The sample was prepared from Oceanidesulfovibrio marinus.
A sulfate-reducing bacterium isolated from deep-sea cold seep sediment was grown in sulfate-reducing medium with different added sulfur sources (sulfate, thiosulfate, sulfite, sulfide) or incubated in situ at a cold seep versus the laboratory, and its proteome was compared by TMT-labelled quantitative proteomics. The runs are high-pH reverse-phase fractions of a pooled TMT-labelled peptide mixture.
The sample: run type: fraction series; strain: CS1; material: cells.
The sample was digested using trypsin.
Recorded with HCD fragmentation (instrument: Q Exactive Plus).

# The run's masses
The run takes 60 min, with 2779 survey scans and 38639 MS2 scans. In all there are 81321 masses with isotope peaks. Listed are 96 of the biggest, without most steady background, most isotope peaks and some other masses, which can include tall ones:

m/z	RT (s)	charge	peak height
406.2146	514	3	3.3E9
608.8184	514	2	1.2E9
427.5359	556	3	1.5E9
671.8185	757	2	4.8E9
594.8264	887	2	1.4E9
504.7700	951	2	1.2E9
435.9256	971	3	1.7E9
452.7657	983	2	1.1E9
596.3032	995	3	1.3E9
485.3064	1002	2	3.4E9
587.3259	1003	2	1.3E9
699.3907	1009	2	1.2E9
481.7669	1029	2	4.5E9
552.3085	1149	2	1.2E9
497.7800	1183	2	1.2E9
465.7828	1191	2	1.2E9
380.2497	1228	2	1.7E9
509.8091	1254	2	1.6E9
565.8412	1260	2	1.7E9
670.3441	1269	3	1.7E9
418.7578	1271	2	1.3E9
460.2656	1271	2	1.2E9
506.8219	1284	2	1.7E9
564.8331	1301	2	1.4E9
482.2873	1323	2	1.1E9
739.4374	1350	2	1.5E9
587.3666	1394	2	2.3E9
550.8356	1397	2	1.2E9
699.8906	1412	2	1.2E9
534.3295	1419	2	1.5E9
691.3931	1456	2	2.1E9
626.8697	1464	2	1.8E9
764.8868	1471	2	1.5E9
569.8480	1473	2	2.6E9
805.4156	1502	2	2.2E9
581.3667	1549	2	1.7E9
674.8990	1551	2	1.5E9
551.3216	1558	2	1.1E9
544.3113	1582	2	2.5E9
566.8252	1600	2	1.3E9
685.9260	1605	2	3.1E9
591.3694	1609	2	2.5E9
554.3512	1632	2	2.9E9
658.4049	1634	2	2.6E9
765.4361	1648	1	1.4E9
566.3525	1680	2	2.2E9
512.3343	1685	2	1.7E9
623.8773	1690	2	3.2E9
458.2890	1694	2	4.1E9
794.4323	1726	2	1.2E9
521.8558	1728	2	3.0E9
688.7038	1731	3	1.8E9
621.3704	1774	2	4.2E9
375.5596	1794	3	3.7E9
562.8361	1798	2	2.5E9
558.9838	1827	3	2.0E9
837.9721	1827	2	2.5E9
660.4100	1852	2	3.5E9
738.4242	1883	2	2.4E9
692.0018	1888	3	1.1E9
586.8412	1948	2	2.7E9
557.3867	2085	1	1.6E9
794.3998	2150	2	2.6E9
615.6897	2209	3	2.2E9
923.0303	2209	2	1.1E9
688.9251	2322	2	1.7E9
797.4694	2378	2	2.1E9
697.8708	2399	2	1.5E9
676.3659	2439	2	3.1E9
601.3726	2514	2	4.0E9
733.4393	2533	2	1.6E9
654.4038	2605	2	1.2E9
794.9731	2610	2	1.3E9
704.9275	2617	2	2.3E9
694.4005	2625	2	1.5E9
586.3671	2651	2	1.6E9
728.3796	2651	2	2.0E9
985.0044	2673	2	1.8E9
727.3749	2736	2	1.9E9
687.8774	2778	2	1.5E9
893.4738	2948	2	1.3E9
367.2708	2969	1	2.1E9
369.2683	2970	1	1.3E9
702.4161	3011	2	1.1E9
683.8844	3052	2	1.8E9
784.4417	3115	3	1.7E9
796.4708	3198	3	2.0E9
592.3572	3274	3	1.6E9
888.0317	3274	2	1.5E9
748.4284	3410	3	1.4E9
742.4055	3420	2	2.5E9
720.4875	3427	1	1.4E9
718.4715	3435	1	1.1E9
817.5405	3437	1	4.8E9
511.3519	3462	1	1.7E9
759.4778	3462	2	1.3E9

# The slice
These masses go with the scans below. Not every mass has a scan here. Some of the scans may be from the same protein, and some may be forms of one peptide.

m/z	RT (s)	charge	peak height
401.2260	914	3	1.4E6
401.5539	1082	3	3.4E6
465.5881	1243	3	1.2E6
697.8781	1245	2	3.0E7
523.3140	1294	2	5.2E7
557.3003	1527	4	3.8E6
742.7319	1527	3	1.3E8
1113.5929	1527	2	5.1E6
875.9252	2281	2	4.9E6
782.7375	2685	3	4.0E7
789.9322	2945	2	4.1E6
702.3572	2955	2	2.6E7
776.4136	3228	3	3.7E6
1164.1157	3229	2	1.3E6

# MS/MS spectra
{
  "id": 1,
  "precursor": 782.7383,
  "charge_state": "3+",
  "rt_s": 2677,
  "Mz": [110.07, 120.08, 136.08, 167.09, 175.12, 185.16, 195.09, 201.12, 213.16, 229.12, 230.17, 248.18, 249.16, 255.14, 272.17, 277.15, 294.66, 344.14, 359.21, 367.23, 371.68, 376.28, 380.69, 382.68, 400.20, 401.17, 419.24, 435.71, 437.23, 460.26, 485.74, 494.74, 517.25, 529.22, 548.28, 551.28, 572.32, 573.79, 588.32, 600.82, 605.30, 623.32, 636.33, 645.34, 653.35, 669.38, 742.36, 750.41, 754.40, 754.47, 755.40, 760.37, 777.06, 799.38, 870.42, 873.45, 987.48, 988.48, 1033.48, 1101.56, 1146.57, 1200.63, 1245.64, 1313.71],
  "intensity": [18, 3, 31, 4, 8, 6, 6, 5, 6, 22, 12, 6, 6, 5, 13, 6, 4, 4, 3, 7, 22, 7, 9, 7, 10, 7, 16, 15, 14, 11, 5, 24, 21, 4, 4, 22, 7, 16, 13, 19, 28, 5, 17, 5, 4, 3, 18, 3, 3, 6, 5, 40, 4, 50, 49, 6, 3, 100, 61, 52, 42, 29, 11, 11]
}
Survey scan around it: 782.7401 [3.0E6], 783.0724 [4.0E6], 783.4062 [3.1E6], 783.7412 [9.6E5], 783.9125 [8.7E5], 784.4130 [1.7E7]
Identified fragments: 175.12 y1 +R, 272.17 y2 +P, 419.24 y3 +F, 548.28 y4 +E, 605.30 y5 +G, 742.36 y6 +H, 371.68 y6(2+), 799.38 y7 +G, 400.20 y7(2+), 870.42 y8 +A, 435.71 y8(2+), 1033.48 y9 +Y, 517.25 y9(2+), 1146.57 y10 +L, 573.79 y10(2+), 1245.64 y11 +V, 623.32 y11(2+), 460.26 b2 +[TMT6plex]-TE, 588.32 b3 +Q, 645.34 b4 +G, 760.37 b5 +D, 873.45 b6 +L, 988.48 b7 +D, 1101.56 b8 +L, 1200.63 b9 +V, 1313.71 b10 +L, 255.14 y2-17, 777.06 precursor-17(3+), 167.09 int(GH-28), 185.16 int(LV-28), 195.09 int(GH), 201.12 int(DL-28), 213.16 int(LV), 229.12 int(DL), 249.16 int(LY-28), 277.15 int(LY), 344.14 int(DLD), 401.17 int(GDLD), 110.07 imm H, 120.08 imm F, 136.08 imm Y, 230.17 tag ion
Proposed peptide: [TMT6plex]-TEQGDLDLVLYAGHGEFPR
Est. probability: 99%
Source protein: 2-oxoacid:acceptor oxidoreductase subunit alpha (E8L03_01995, A0ABX6NB06)

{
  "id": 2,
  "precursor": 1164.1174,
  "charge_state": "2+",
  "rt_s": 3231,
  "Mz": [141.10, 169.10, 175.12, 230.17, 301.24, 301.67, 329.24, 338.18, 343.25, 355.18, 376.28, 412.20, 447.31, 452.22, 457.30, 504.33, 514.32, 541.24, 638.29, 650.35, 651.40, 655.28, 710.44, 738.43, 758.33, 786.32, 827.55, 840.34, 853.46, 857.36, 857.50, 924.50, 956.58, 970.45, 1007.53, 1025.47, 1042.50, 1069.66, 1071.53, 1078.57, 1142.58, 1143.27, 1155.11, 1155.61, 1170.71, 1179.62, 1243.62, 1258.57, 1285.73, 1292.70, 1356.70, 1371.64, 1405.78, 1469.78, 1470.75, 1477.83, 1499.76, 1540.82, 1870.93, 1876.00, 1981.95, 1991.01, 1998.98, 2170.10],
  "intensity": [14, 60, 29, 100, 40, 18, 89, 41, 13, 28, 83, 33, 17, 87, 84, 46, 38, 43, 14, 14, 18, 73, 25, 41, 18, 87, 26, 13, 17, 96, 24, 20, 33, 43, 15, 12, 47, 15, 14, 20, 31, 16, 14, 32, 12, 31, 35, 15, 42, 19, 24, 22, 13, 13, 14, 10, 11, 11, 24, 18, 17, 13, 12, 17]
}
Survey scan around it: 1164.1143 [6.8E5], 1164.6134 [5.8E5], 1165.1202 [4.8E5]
Identified fragments: 175.12 y1 +R, 338.18 y2 +Y, 452.22 y3 +N, 638.29 y5 +AD, 1042.50 y8 +QYL, 1258.57 y10 +TD, 1371.64 y11 +L, 1870.93 y16, 1998.98 y17 +Q, 329.24 b1 +[TMT6plex]-V, 457.30 b2 +Q, 514.32 b3 +G, 710.44 b5 +PV, 857.50 b6 +F, 956.58 b7 +V, 1069.66 b8 +L, 1170.71 b9 +T, 1285.73 b10 +D, 1876.00 b15, 1025.47 y8-17, 1981.95 y17-17, 301.24 a1, 1155.11 precursor-18(2+), 1155.61 precursor-17(2+), 230.17 tag ion
Proposed peptide: [TMT6plex]-VQGPVFVLTDQYLADNYR
Est. probability: 99%
Source protein: 2-oxoacid:acceptor oxidoreductase subunit alpha (E8L03_01995, A0ABX6NB06)

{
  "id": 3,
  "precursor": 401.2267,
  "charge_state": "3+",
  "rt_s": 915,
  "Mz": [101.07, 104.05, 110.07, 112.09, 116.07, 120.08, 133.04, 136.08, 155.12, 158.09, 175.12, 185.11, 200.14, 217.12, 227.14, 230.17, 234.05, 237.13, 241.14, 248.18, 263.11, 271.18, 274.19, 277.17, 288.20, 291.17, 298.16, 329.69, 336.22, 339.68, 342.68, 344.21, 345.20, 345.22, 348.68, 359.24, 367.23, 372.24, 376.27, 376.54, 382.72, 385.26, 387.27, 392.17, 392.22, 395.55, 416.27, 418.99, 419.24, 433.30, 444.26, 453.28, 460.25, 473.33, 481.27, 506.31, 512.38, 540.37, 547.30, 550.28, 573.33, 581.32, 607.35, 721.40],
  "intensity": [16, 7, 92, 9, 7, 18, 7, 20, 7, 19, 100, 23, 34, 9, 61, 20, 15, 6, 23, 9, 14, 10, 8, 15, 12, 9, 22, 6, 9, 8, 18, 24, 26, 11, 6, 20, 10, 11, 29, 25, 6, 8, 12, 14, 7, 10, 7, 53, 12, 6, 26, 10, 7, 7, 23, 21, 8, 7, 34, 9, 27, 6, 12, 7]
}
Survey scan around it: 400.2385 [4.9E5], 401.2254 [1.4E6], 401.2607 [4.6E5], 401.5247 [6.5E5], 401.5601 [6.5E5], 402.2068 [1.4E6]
Identified fragments: 175.12 y1 +R, 288.20 y2 +I, 359.24 y3 +A, 506.31 y4 +F, 607.35 y5 +T, 721.40 y6 +N, 344.21 b2 +[TMT6plex]-GG, 481.27 b3 +H, 241.14 b3(2+), 298.16 b4(2+) +N, 348.68 b5(2+) +T, 158.09 y1-17, 271.18 y2-17, 339.68 b5-18(2+), 453.28 a3, 395.55 precursor-17(3+), 110.07 imm H, 112.09 imm R-17, 120.08 imm F, 230.17 tag ion
Proposed peptide: [TMT6plex]-GGHNTFAIR
Est. probability: 99%
Source protein: 2-oxoacid:acceptor oxidoreductase subunit alpha (E8L03_01995, A0ABX6NB06)

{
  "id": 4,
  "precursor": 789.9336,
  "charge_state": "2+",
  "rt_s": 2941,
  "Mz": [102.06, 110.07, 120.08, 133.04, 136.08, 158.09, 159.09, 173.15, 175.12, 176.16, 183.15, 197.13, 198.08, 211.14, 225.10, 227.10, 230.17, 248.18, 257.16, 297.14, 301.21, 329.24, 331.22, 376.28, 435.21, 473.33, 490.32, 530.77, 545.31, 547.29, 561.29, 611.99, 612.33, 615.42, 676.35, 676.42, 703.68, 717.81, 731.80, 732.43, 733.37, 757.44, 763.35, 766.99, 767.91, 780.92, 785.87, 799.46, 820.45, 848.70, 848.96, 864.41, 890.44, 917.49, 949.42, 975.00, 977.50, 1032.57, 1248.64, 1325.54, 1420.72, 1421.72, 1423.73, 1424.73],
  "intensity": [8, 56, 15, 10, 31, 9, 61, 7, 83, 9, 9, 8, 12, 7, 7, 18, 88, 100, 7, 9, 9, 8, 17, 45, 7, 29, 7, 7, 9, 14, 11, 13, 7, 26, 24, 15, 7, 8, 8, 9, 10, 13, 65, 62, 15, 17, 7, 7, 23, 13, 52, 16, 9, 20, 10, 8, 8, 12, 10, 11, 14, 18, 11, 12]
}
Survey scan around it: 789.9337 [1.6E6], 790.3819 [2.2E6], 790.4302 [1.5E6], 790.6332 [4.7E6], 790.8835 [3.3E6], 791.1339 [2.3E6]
Identified fragments: 175.12 y1 +R, 1032.57 y8, 1248.64 y10 +SE, 331.22 b1 +[TMT6plex]-T, 547.29 b3 +SE, 733.37 b4 +W, 864.41 b5 +M, 977.50 b6 +L, 158.09 y1-17, 257.16 y2-17, 780.92 precursor-18(2+), 102.06 imm E, 159.09 imm W, 230.17 tag ion
Proposed peptide: [TMT6plex]-TSEWMLTNLVR
Est. probability: 99%
Source protein: histidine kinase (E8L03_12605, A0ABX6NJ61)

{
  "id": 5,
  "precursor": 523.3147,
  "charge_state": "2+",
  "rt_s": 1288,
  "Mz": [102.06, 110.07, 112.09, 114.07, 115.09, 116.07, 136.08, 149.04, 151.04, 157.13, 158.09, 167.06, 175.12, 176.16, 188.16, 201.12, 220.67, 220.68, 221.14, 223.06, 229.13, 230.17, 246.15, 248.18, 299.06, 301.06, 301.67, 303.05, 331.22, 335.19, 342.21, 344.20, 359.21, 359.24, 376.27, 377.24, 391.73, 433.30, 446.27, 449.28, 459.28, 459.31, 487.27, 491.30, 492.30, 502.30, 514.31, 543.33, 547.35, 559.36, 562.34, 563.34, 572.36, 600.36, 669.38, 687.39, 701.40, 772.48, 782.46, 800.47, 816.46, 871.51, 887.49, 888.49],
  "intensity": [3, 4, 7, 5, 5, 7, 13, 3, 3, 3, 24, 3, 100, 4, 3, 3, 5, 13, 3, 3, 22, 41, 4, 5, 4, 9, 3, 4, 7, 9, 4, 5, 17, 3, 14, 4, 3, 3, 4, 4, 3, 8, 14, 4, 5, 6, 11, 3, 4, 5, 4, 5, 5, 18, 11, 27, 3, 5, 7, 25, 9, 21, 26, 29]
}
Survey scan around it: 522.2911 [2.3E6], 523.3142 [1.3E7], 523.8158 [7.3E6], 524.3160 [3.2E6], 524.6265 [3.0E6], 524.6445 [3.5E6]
Identified fragments: 175.12 y1 +R, 246.15 y2 +A, 359.24 y3 +L, 446.27 y4 +S, 559.36 y5 +L, 359.21 b1 +[TMT6plex]-E, 487.27 b2 +Q, 600.36 b3 +L, 687.39 b4 +S, 800.47 b5 +L, 871.51 b6 +A, 158.09 y1-17, 229.13 y2-17, 342.21 y3-17, 669.38 b4-18, 782.46 b5-18, 331.22 a1, 459.28 a2, 572.36 a3, 772.48 a5, 514.31 precursor-18(2+), 201.12 int(LS), 102.06 imm E, 112.09 imm R-17, 230.17 tag ion
Proposed peptide: [TMT6plex]-EQLSLAR
Est. probability: 99%
Source protein: TatD family deoxyribonuclease (E8L03_17085, A0ABX6NLF5)

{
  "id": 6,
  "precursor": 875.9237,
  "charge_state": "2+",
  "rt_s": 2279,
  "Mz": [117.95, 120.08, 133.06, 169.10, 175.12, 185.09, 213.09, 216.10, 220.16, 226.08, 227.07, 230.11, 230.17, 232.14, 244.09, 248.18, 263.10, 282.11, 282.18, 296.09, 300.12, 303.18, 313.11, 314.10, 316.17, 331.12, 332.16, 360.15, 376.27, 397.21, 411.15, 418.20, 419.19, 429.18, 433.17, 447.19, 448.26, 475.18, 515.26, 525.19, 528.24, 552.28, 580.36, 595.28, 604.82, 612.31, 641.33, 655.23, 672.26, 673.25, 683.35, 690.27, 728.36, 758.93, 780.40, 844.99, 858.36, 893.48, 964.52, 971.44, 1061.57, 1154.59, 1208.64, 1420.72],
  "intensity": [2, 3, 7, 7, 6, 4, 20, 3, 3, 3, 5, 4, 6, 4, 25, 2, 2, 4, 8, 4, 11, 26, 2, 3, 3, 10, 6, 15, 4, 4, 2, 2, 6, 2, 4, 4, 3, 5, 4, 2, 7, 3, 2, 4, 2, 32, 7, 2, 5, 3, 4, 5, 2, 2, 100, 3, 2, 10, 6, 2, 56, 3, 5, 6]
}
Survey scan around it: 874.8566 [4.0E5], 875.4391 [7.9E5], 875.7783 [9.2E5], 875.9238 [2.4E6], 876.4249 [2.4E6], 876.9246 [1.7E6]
Identified fragments: 175.12 y1 +R, 232.14 y2 +G, 303.18 y3 +A, 418.20 y4 +D, 515.26 y5 +P, 612.31 y6 +P, 683.35 y7 +A, 780.40 y8 +P, 893.48 y9 +L, 964.52 y10 +A, 1061.57 y11 +P, 1208.64 y12 +F, 604.82 y12(2+), 1420.72 y14 +PD, 244.09 b2 +DQ, 331.12 b3 +S, 690.27 b6 +PDF, 858.36 b8 +PA, 595.28 y6-17, 226.08 b2-18, 227.07 b2-17, 313.11 b3-18, 314.10 b3-17, 411.15 b4-17, 525.19 b5-18, 672.26 b6-18, 216.10 a2, 169.10 int(PA), 185.09 int(SP), 213.09 int(PD), 263.10 int(DF), 282.11 int(SPD-18), 282.18 int(PAL), 300.12 int(SPD), 316.17 int(FPA), 360.15 int(PDF), 447.19 int(SPDF), 528.24 int(PDFPA), 641.33 int(PDFPAL), 120.08 imm F
Proposed peptide: DQSPDFPALPAPPDAGR
Est. probability: 99%
Source protein: 2-oxoacid:acceptor oxidoreductase subunit alpha (E8L03_01995, A0ABX6NB06)

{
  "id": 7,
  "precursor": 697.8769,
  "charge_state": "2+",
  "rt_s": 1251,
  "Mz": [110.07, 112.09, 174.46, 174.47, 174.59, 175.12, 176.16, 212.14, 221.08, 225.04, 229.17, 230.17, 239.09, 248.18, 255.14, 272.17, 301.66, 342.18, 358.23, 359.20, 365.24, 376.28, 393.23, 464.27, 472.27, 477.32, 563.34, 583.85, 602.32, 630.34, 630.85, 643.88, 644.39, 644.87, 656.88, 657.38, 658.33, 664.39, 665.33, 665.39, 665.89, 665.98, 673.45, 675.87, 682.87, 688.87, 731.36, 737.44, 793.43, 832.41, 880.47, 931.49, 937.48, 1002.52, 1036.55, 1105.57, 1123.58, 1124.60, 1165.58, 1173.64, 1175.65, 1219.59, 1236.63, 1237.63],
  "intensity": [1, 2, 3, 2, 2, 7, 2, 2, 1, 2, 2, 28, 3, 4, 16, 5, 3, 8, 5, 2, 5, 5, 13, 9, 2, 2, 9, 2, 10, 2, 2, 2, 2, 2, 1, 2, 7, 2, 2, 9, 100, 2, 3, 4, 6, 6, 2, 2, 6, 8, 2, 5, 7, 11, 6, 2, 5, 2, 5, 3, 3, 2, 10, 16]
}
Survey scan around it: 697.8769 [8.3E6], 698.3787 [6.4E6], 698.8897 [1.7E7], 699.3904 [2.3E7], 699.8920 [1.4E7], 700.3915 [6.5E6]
Identified fragments: 175.12 y1 +R, 272.17 y2 +P, 359.20 y3 +S, 602.32 y6 +SGV, 301.66 y6(2+), 731.36 y7 +E, 832.41 y8 +T, 931.49 y9 +V, 1002.52 y10 +A, 393.23 b1 +[TMT6plex]-Y, 464.27 b2 +A, 563.34 b3 +V, 664.39 b4 +T, 793.43 b5 +E, 880.47 b6 +S, 937.48 b7 +G, 1036.55 b8 +V, 1123.58 b9 +S, 255.14 y2-17, 342.18 y3-17, 1105.57 b9-18, 365.24 a1, 688.87 precursor-18(2+), 112.09 imm R-17, 230.17 tag ion
Proposed peptide: [TMT6plex]-YAVTESGVSPR
Est. probability: 99%
Source protein: 2-oxoacid:acceptor oxidoreductase subunit alpha (E8L03_01995, A0ABX6NB06)

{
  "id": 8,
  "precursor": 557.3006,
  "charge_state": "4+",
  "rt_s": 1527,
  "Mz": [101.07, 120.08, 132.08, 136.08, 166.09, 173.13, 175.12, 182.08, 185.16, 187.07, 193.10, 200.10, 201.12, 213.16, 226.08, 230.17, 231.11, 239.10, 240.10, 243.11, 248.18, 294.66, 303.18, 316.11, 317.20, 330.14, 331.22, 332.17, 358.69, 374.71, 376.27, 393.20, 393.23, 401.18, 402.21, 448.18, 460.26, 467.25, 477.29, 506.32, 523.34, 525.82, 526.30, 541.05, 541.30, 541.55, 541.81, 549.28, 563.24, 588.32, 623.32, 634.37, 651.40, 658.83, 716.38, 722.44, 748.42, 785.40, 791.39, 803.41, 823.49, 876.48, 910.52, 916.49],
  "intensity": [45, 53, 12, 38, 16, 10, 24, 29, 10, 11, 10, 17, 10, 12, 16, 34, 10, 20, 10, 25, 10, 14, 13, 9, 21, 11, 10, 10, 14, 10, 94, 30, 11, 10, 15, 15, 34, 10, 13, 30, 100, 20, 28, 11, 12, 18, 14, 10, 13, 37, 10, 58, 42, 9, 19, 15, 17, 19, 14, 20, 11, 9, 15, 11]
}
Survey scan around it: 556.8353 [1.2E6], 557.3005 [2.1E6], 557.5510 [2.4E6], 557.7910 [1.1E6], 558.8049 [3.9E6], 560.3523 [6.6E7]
Identified fragments: 376.27 y1 +K[TMT6plex], 523.34 y2 +F, 651.40 y3 +Q, 722.44 y4 +A, 823.49 y5 +T, 910.52 y6 +S, 331.22 b1 +[TMT6plex]-T, 460.26 b2 +E, 588.32 b3 +Q, 716.38 b4 +Q, 803.41 b5 +S, 916.49 b6 +L, 506.32 y2-17, 634.37 y3-17, 785.40 b5-18, 173.13 int(SL-28), 200.10 int(QA), 201.12 int(SL), 243.11 int(NQ), 330.14 int(SNQ), 401.18 int(SNQA), 101.07 imm Q, 120.08 imm F, 230.17 tag ion
Proposed peptide: [TMT6plex]-TEQQSLSNQASTAQFK[TMT6plex]
Est. probability: 99%
Source protein: Flagellar motor switch protein FliN (fliN, A0A6P1ZJV5)

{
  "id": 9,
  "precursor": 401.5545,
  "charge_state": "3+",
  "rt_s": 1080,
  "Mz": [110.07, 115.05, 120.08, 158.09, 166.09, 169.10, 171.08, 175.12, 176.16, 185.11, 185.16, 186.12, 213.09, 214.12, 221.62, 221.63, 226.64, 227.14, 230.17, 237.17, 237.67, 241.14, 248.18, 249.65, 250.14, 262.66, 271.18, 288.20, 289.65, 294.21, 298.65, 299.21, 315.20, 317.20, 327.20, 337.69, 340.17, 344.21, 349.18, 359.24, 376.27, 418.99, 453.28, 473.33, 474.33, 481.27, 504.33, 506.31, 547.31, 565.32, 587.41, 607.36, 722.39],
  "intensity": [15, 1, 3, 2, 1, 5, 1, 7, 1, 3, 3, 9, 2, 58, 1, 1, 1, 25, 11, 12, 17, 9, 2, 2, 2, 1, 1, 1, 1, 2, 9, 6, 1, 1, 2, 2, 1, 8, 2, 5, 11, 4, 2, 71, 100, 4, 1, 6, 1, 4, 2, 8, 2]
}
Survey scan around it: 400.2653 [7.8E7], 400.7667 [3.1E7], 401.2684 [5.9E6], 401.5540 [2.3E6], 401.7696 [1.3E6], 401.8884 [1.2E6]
Relative to scan 3, this peptide measures about 0.98 Da heavier. Recurring here: that scan's b2, b3, b3(2+), y1, y2, y3, y4 and y5. Moved by the same mass, divided by the ion's charge: that scan's b4(2+) to 298.65, b5(2+) to 349.18, y6 to 722.39.
Identified fragments: 175.12 y1 +R, 288.20 y2 +I, 359.24 y3 +A, 506.31 y4 +F, 607.36 y5 +T, 722.39 y6 +N[Deamidated], 344.21 b2 +[TMT6plex]-GG, 481.27 b3 +H, 241.14 b3(2+), 298.65 b4(2+) +N[Deamidated], 349.18 b5(2+) +T, 158.09 y1-17, 271.18 y2-17, 289.65 b4-18(2+), 340.17 b5-18(2+), 453.28 a3, 110.07 imm H, 120.08 imm F, 230.17 tag ion
Proposed peptide: [TMT6plex]-GGHN[Deamidated]TFAIR
Est. probability: 99%
Source protein: 2-oxoacid:acceptor oxidoreductase subunit alpha (E8L03_01995, A0ABX6NB06)

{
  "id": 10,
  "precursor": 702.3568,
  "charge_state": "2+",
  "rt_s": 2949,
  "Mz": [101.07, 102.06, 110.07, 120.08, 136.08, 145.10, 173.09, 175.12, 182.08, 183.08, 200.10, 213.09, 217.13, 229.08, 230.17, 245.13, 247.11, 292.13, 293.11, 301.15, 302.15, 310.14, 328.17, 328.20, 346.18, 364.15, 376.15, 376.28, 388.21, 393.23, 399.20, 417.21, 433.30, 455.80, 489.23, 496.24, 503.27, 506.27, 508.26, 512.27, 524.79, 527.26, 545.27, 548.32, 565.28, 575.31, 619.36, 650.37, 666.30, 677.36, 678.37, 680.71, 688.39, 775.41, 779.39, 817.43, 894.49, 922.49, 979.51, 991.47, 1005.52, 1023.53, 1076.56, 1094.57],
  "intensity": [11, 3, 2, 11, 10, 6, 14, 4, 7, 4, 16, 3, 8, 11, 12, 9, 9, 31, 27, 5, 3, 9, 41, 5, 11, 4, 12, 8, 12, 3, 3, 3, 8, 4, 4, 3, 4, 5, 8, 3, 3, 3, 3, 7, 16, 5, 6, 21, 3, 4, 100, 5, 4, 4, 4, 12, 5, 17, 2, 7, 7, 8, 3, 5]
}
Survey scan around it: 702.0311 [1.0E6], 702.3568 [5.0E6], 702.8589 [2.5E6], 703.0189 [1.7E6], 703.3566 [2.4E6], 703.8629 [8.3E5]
Identified fragments: 182.08 y1 +Y, 310.14 y2 +Q, 393.23 b1 +[TMT6plex]-Y, 508.26 b2 +D, 565.28 b3 +G, 678.37 b4 +L, 775.41 b5 +P, 922.49 b6 +F, 1023.53 b7 +T, 1094.57 b8 +A, 292.13 y2-18, 293.11 y2-17, 364.15 y3-17, 1005.52 b7-18, 1076.56 b8-18, 650.37 a4, 894.49 a6, 301.15 int(TAQ), 328.17 int(PFT-18), 346.18 int(PFT), 417.21 int(PFTA), 545.27 int(PFTAQ), 101.07 imm Q, 120.08 imm F, 136.08 imm Y, 230.17 tag ion
Proposed peptide: [TMT6plex]-YDGLPFTAQY
Est. probability: 99%
Source protein: 2-oxoacid:acceptor oxidoreductase subunit alpha (E8L03_01995, A0ABX6NB06)

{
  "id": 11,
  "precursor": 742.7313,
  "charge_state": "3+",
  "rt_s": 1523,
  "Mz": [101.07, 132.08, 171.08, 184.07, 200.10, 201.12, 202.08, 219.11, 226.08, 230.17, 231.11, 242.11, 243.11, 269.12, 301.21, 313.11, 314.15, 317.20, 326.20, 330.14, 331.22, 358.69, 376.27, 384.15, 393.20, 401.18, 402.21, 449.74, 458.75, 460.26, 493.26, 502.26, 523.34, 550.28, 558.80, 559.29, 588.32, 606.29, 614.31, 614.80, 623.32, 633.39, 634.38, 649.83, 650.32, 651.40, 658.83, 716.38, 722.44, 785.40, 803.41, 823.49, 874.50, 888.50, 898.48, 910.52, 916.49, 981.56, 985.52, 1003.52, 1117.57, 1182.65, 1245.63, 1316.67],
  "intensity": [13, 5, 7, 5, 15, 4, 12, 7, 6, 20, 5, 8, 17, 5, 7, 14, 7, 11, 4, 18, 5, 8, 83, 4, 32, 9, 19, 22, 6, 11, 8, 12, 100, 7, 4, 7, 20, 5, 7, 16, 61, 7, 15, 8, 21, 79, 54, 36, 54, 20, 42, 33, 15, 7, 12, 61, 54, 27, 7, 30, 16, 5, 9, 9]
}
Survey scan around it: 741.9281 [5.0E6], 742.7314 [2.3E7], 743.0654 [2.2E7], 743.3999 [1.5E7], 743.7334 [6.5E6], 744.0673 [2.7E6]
The same neutral mass as scan 8, at another charge and at about the same time. The peaks in common include scan 8's b5, b6, y1, y2, y3, y4, y5 and y6.
Identified fragments: 376.27 y1 +K[TMT6plex], 523.34 y2 +F, 651.40 y3 +Q, 326.20 y3(2+), 722.44 y4 +A, 823.49 y5 +T, 910.52 y6 +S, 981.56 y7 +A, 331.22 b1 +[TMT6plex]-T, 460.26 b2 +E, 588.32 b3 +Q, 716.38 b4 +Q, 803.41 b5 +S, 916.49 b6 +L, 1003.52 b7 +S, 1117.57 b8 +N, 1245.63 b9 +Q, 1316.67 b10 +A, 633.39 y3-18, 634.38 y3-17, 785.40 b5-18, 898.48 b6-18, 985.52 b7-18, 888.50 a6, 184.07 int(SN-18), 200.10 int(QA), 201.12 int(SL), 202.08 int(SN), 243.11 int(NQ), 314.15 int(NQA), 330.14 int(SNQ), 401.18 int(SNQA), 101.07 imm Q, 230.17 tag ion
Proposed peptide: [TMT6plex]-TEQQSLSNQASTAQFK[TMT6plex]
Est. probability: 99%
Source protein: Flagellar motor switch protein FliN (fliN, A0A6P1ZJV5)

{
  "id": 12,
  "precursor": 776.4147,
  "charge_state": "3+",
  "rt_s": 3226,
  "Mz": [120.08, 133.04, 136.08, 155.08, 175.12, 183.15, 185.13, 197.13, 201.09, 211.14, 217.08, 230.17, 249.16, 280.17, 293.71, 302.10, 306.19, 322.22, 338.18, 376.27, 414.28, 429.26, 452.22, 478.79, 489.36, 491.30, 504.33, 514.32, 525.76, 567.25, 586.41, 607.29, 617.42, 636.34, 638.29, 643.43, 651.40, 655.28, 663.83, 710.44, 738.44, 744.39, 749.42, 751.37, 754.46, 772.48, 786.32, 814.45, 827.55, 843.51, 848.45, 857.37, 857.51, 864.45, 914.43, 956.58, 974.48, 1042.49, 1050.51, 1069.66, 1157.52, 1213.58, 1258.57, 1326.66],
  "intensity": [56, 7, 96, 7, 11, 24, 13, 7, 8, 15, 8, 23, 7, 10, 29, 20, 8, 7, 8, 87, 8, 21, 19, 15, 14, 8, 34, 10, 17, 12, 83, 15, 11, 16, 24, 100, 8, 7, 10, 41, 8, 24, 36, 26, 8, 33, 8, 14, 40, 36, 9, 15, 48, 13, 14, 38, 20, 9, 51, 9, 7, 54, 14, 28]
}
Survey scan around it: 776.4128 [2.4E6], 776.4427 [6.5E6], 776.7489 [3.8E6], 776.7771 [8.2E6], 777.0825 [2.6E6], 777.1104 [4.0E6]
Same neutral mass as scan 2, in a different charge state and at about the same time. Recurring here: scan 2's b7, b8, y1, y2, y3, y5, y8 and y10.
Identified fragments: 175.12 y1 +R, 338.18 y2 +Y, 452.22 y3 +N, 567.25 y4 +D, 638.29 y5 +A, 751.37 y6 +L, 914.43 y7 +Y, 1042.49 y8 +Q, 1157.52 y9 +D, 1258.57 y10 +T, 514.32 b3 +[TMT6plex]-VQG, 710.44 b5 +PV, 857.51 b6 +F, 956.58 b7 +V, 1069.66 b8 +L, 120.08 imm F, 136.08 imm Y, 230.17 tag ion
Proposed peptide: [TMT6plex]-VQGPVFVLTDQYLADNYR
Est. probability: 99%
Source protein: 2-oxoacid:acceptor oxidoreductase subunit alpha (E8L03_01995, A0ABX6NB06)
Likely also present: [TMT6plex]-GDLGLEC[Carbamidomethyl]PLSEVPIIQK[TMT6plex], charge 3, m/z 776.11; its peaks: 376.27 y1, 504.33 y2, 617.42 y3, 814.45 b6, 827.55 y5, 974.48 b7

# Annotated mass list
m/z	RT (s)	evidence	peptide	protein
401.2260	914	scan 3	[TMT6plex]-GGHNTFAIR	2-oxoacid:acceptor oxidoreductase subunit alpha (A0ABX6NB06)
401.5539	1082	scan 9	[TMT6plex]-GGHN[Deamidated]TFAIR	2-oxoacid:acceptor oxidoreductase subunit alpha (A0ABX6NB06)
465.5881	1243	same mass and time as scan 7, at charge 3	[TMT6plex]-YAVTESGVSPR	2-oxoacid:acceptor oxidoreductase subunit alpha (A0ABX6NB06)
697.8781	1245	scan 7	[TMT6plex]-YAVTESGVSPR	2-oxoacid:acceptor oxidoreductase subunit alpha (A0ABX6NB06)
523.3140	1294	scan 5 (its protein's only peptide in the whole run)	[TMT6plex]-EQLSLAR	TatD family deoxyribonuclease (A0ABX6NLF5) (rests on one peptide)
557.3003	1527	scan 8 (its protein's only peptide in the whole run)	[TMT6plex]-TEQQSLSNQASTAQFK[TMT6plex]	fliN (rests on one peptide)
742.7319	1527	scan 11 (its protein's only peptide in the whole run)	[TMT6plex]-TEQQSLSNQASTAQFK[TMT6plex]	fliN (rests on one peptide)
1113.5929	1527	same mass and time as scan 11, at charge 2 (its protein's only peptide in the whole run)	[TMT6plex]-TEQQSLSNQASTAQFK[TMT6plex]	fliN (rests on one peptide)
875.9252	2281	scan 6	DQSPDFPALPAPPDAGR	2-oxoacid:acceptor oxidoreductase subunit alpha (A0ABX6NB06)
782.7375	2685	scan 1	[TMT6plex]-TEQGDLDLVLYAGHGEFPR	2-oxoacid:acceptor oxidoreductase subunit alpha (A0ABX6NB06)
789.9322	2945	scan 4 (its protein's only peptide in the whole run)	[TMT6plex]-TSEWMLTNLVR	histidine kinase (A0ABX6NJ61) (rests on one peptide)
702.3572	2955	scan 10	[TMT6plex]-YDGLPFTAQY	2-oxoacid:acceptor oxidoreductase subunit alpha (A0ABX6NB06)
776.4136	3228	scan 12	[TMT6plex]-VQGPVFVLTDQYLADNYR	2-oxoacid:acceptor oxidoreductase subunit alpha (A0ABX6NB06)
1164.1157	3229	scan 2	[TMT6plex]-VQGPVFVLTDQYLADNYR	2-oxoacid:acceptor oxidoreductase subunit alpha (A0ABX6NB06)

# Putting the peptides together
- Scans 1, 2, 3, 6, 7, 9, 10 and 12: 6 peptides of 2-oxoacid:acceptor oxidoreductase subunit alpha (E8L03_01995, A0ABX6NB06). These scans cover residues 48-56, 172-188, 304-322, 347-364, 393-403 and 546-555 of its 561 residues.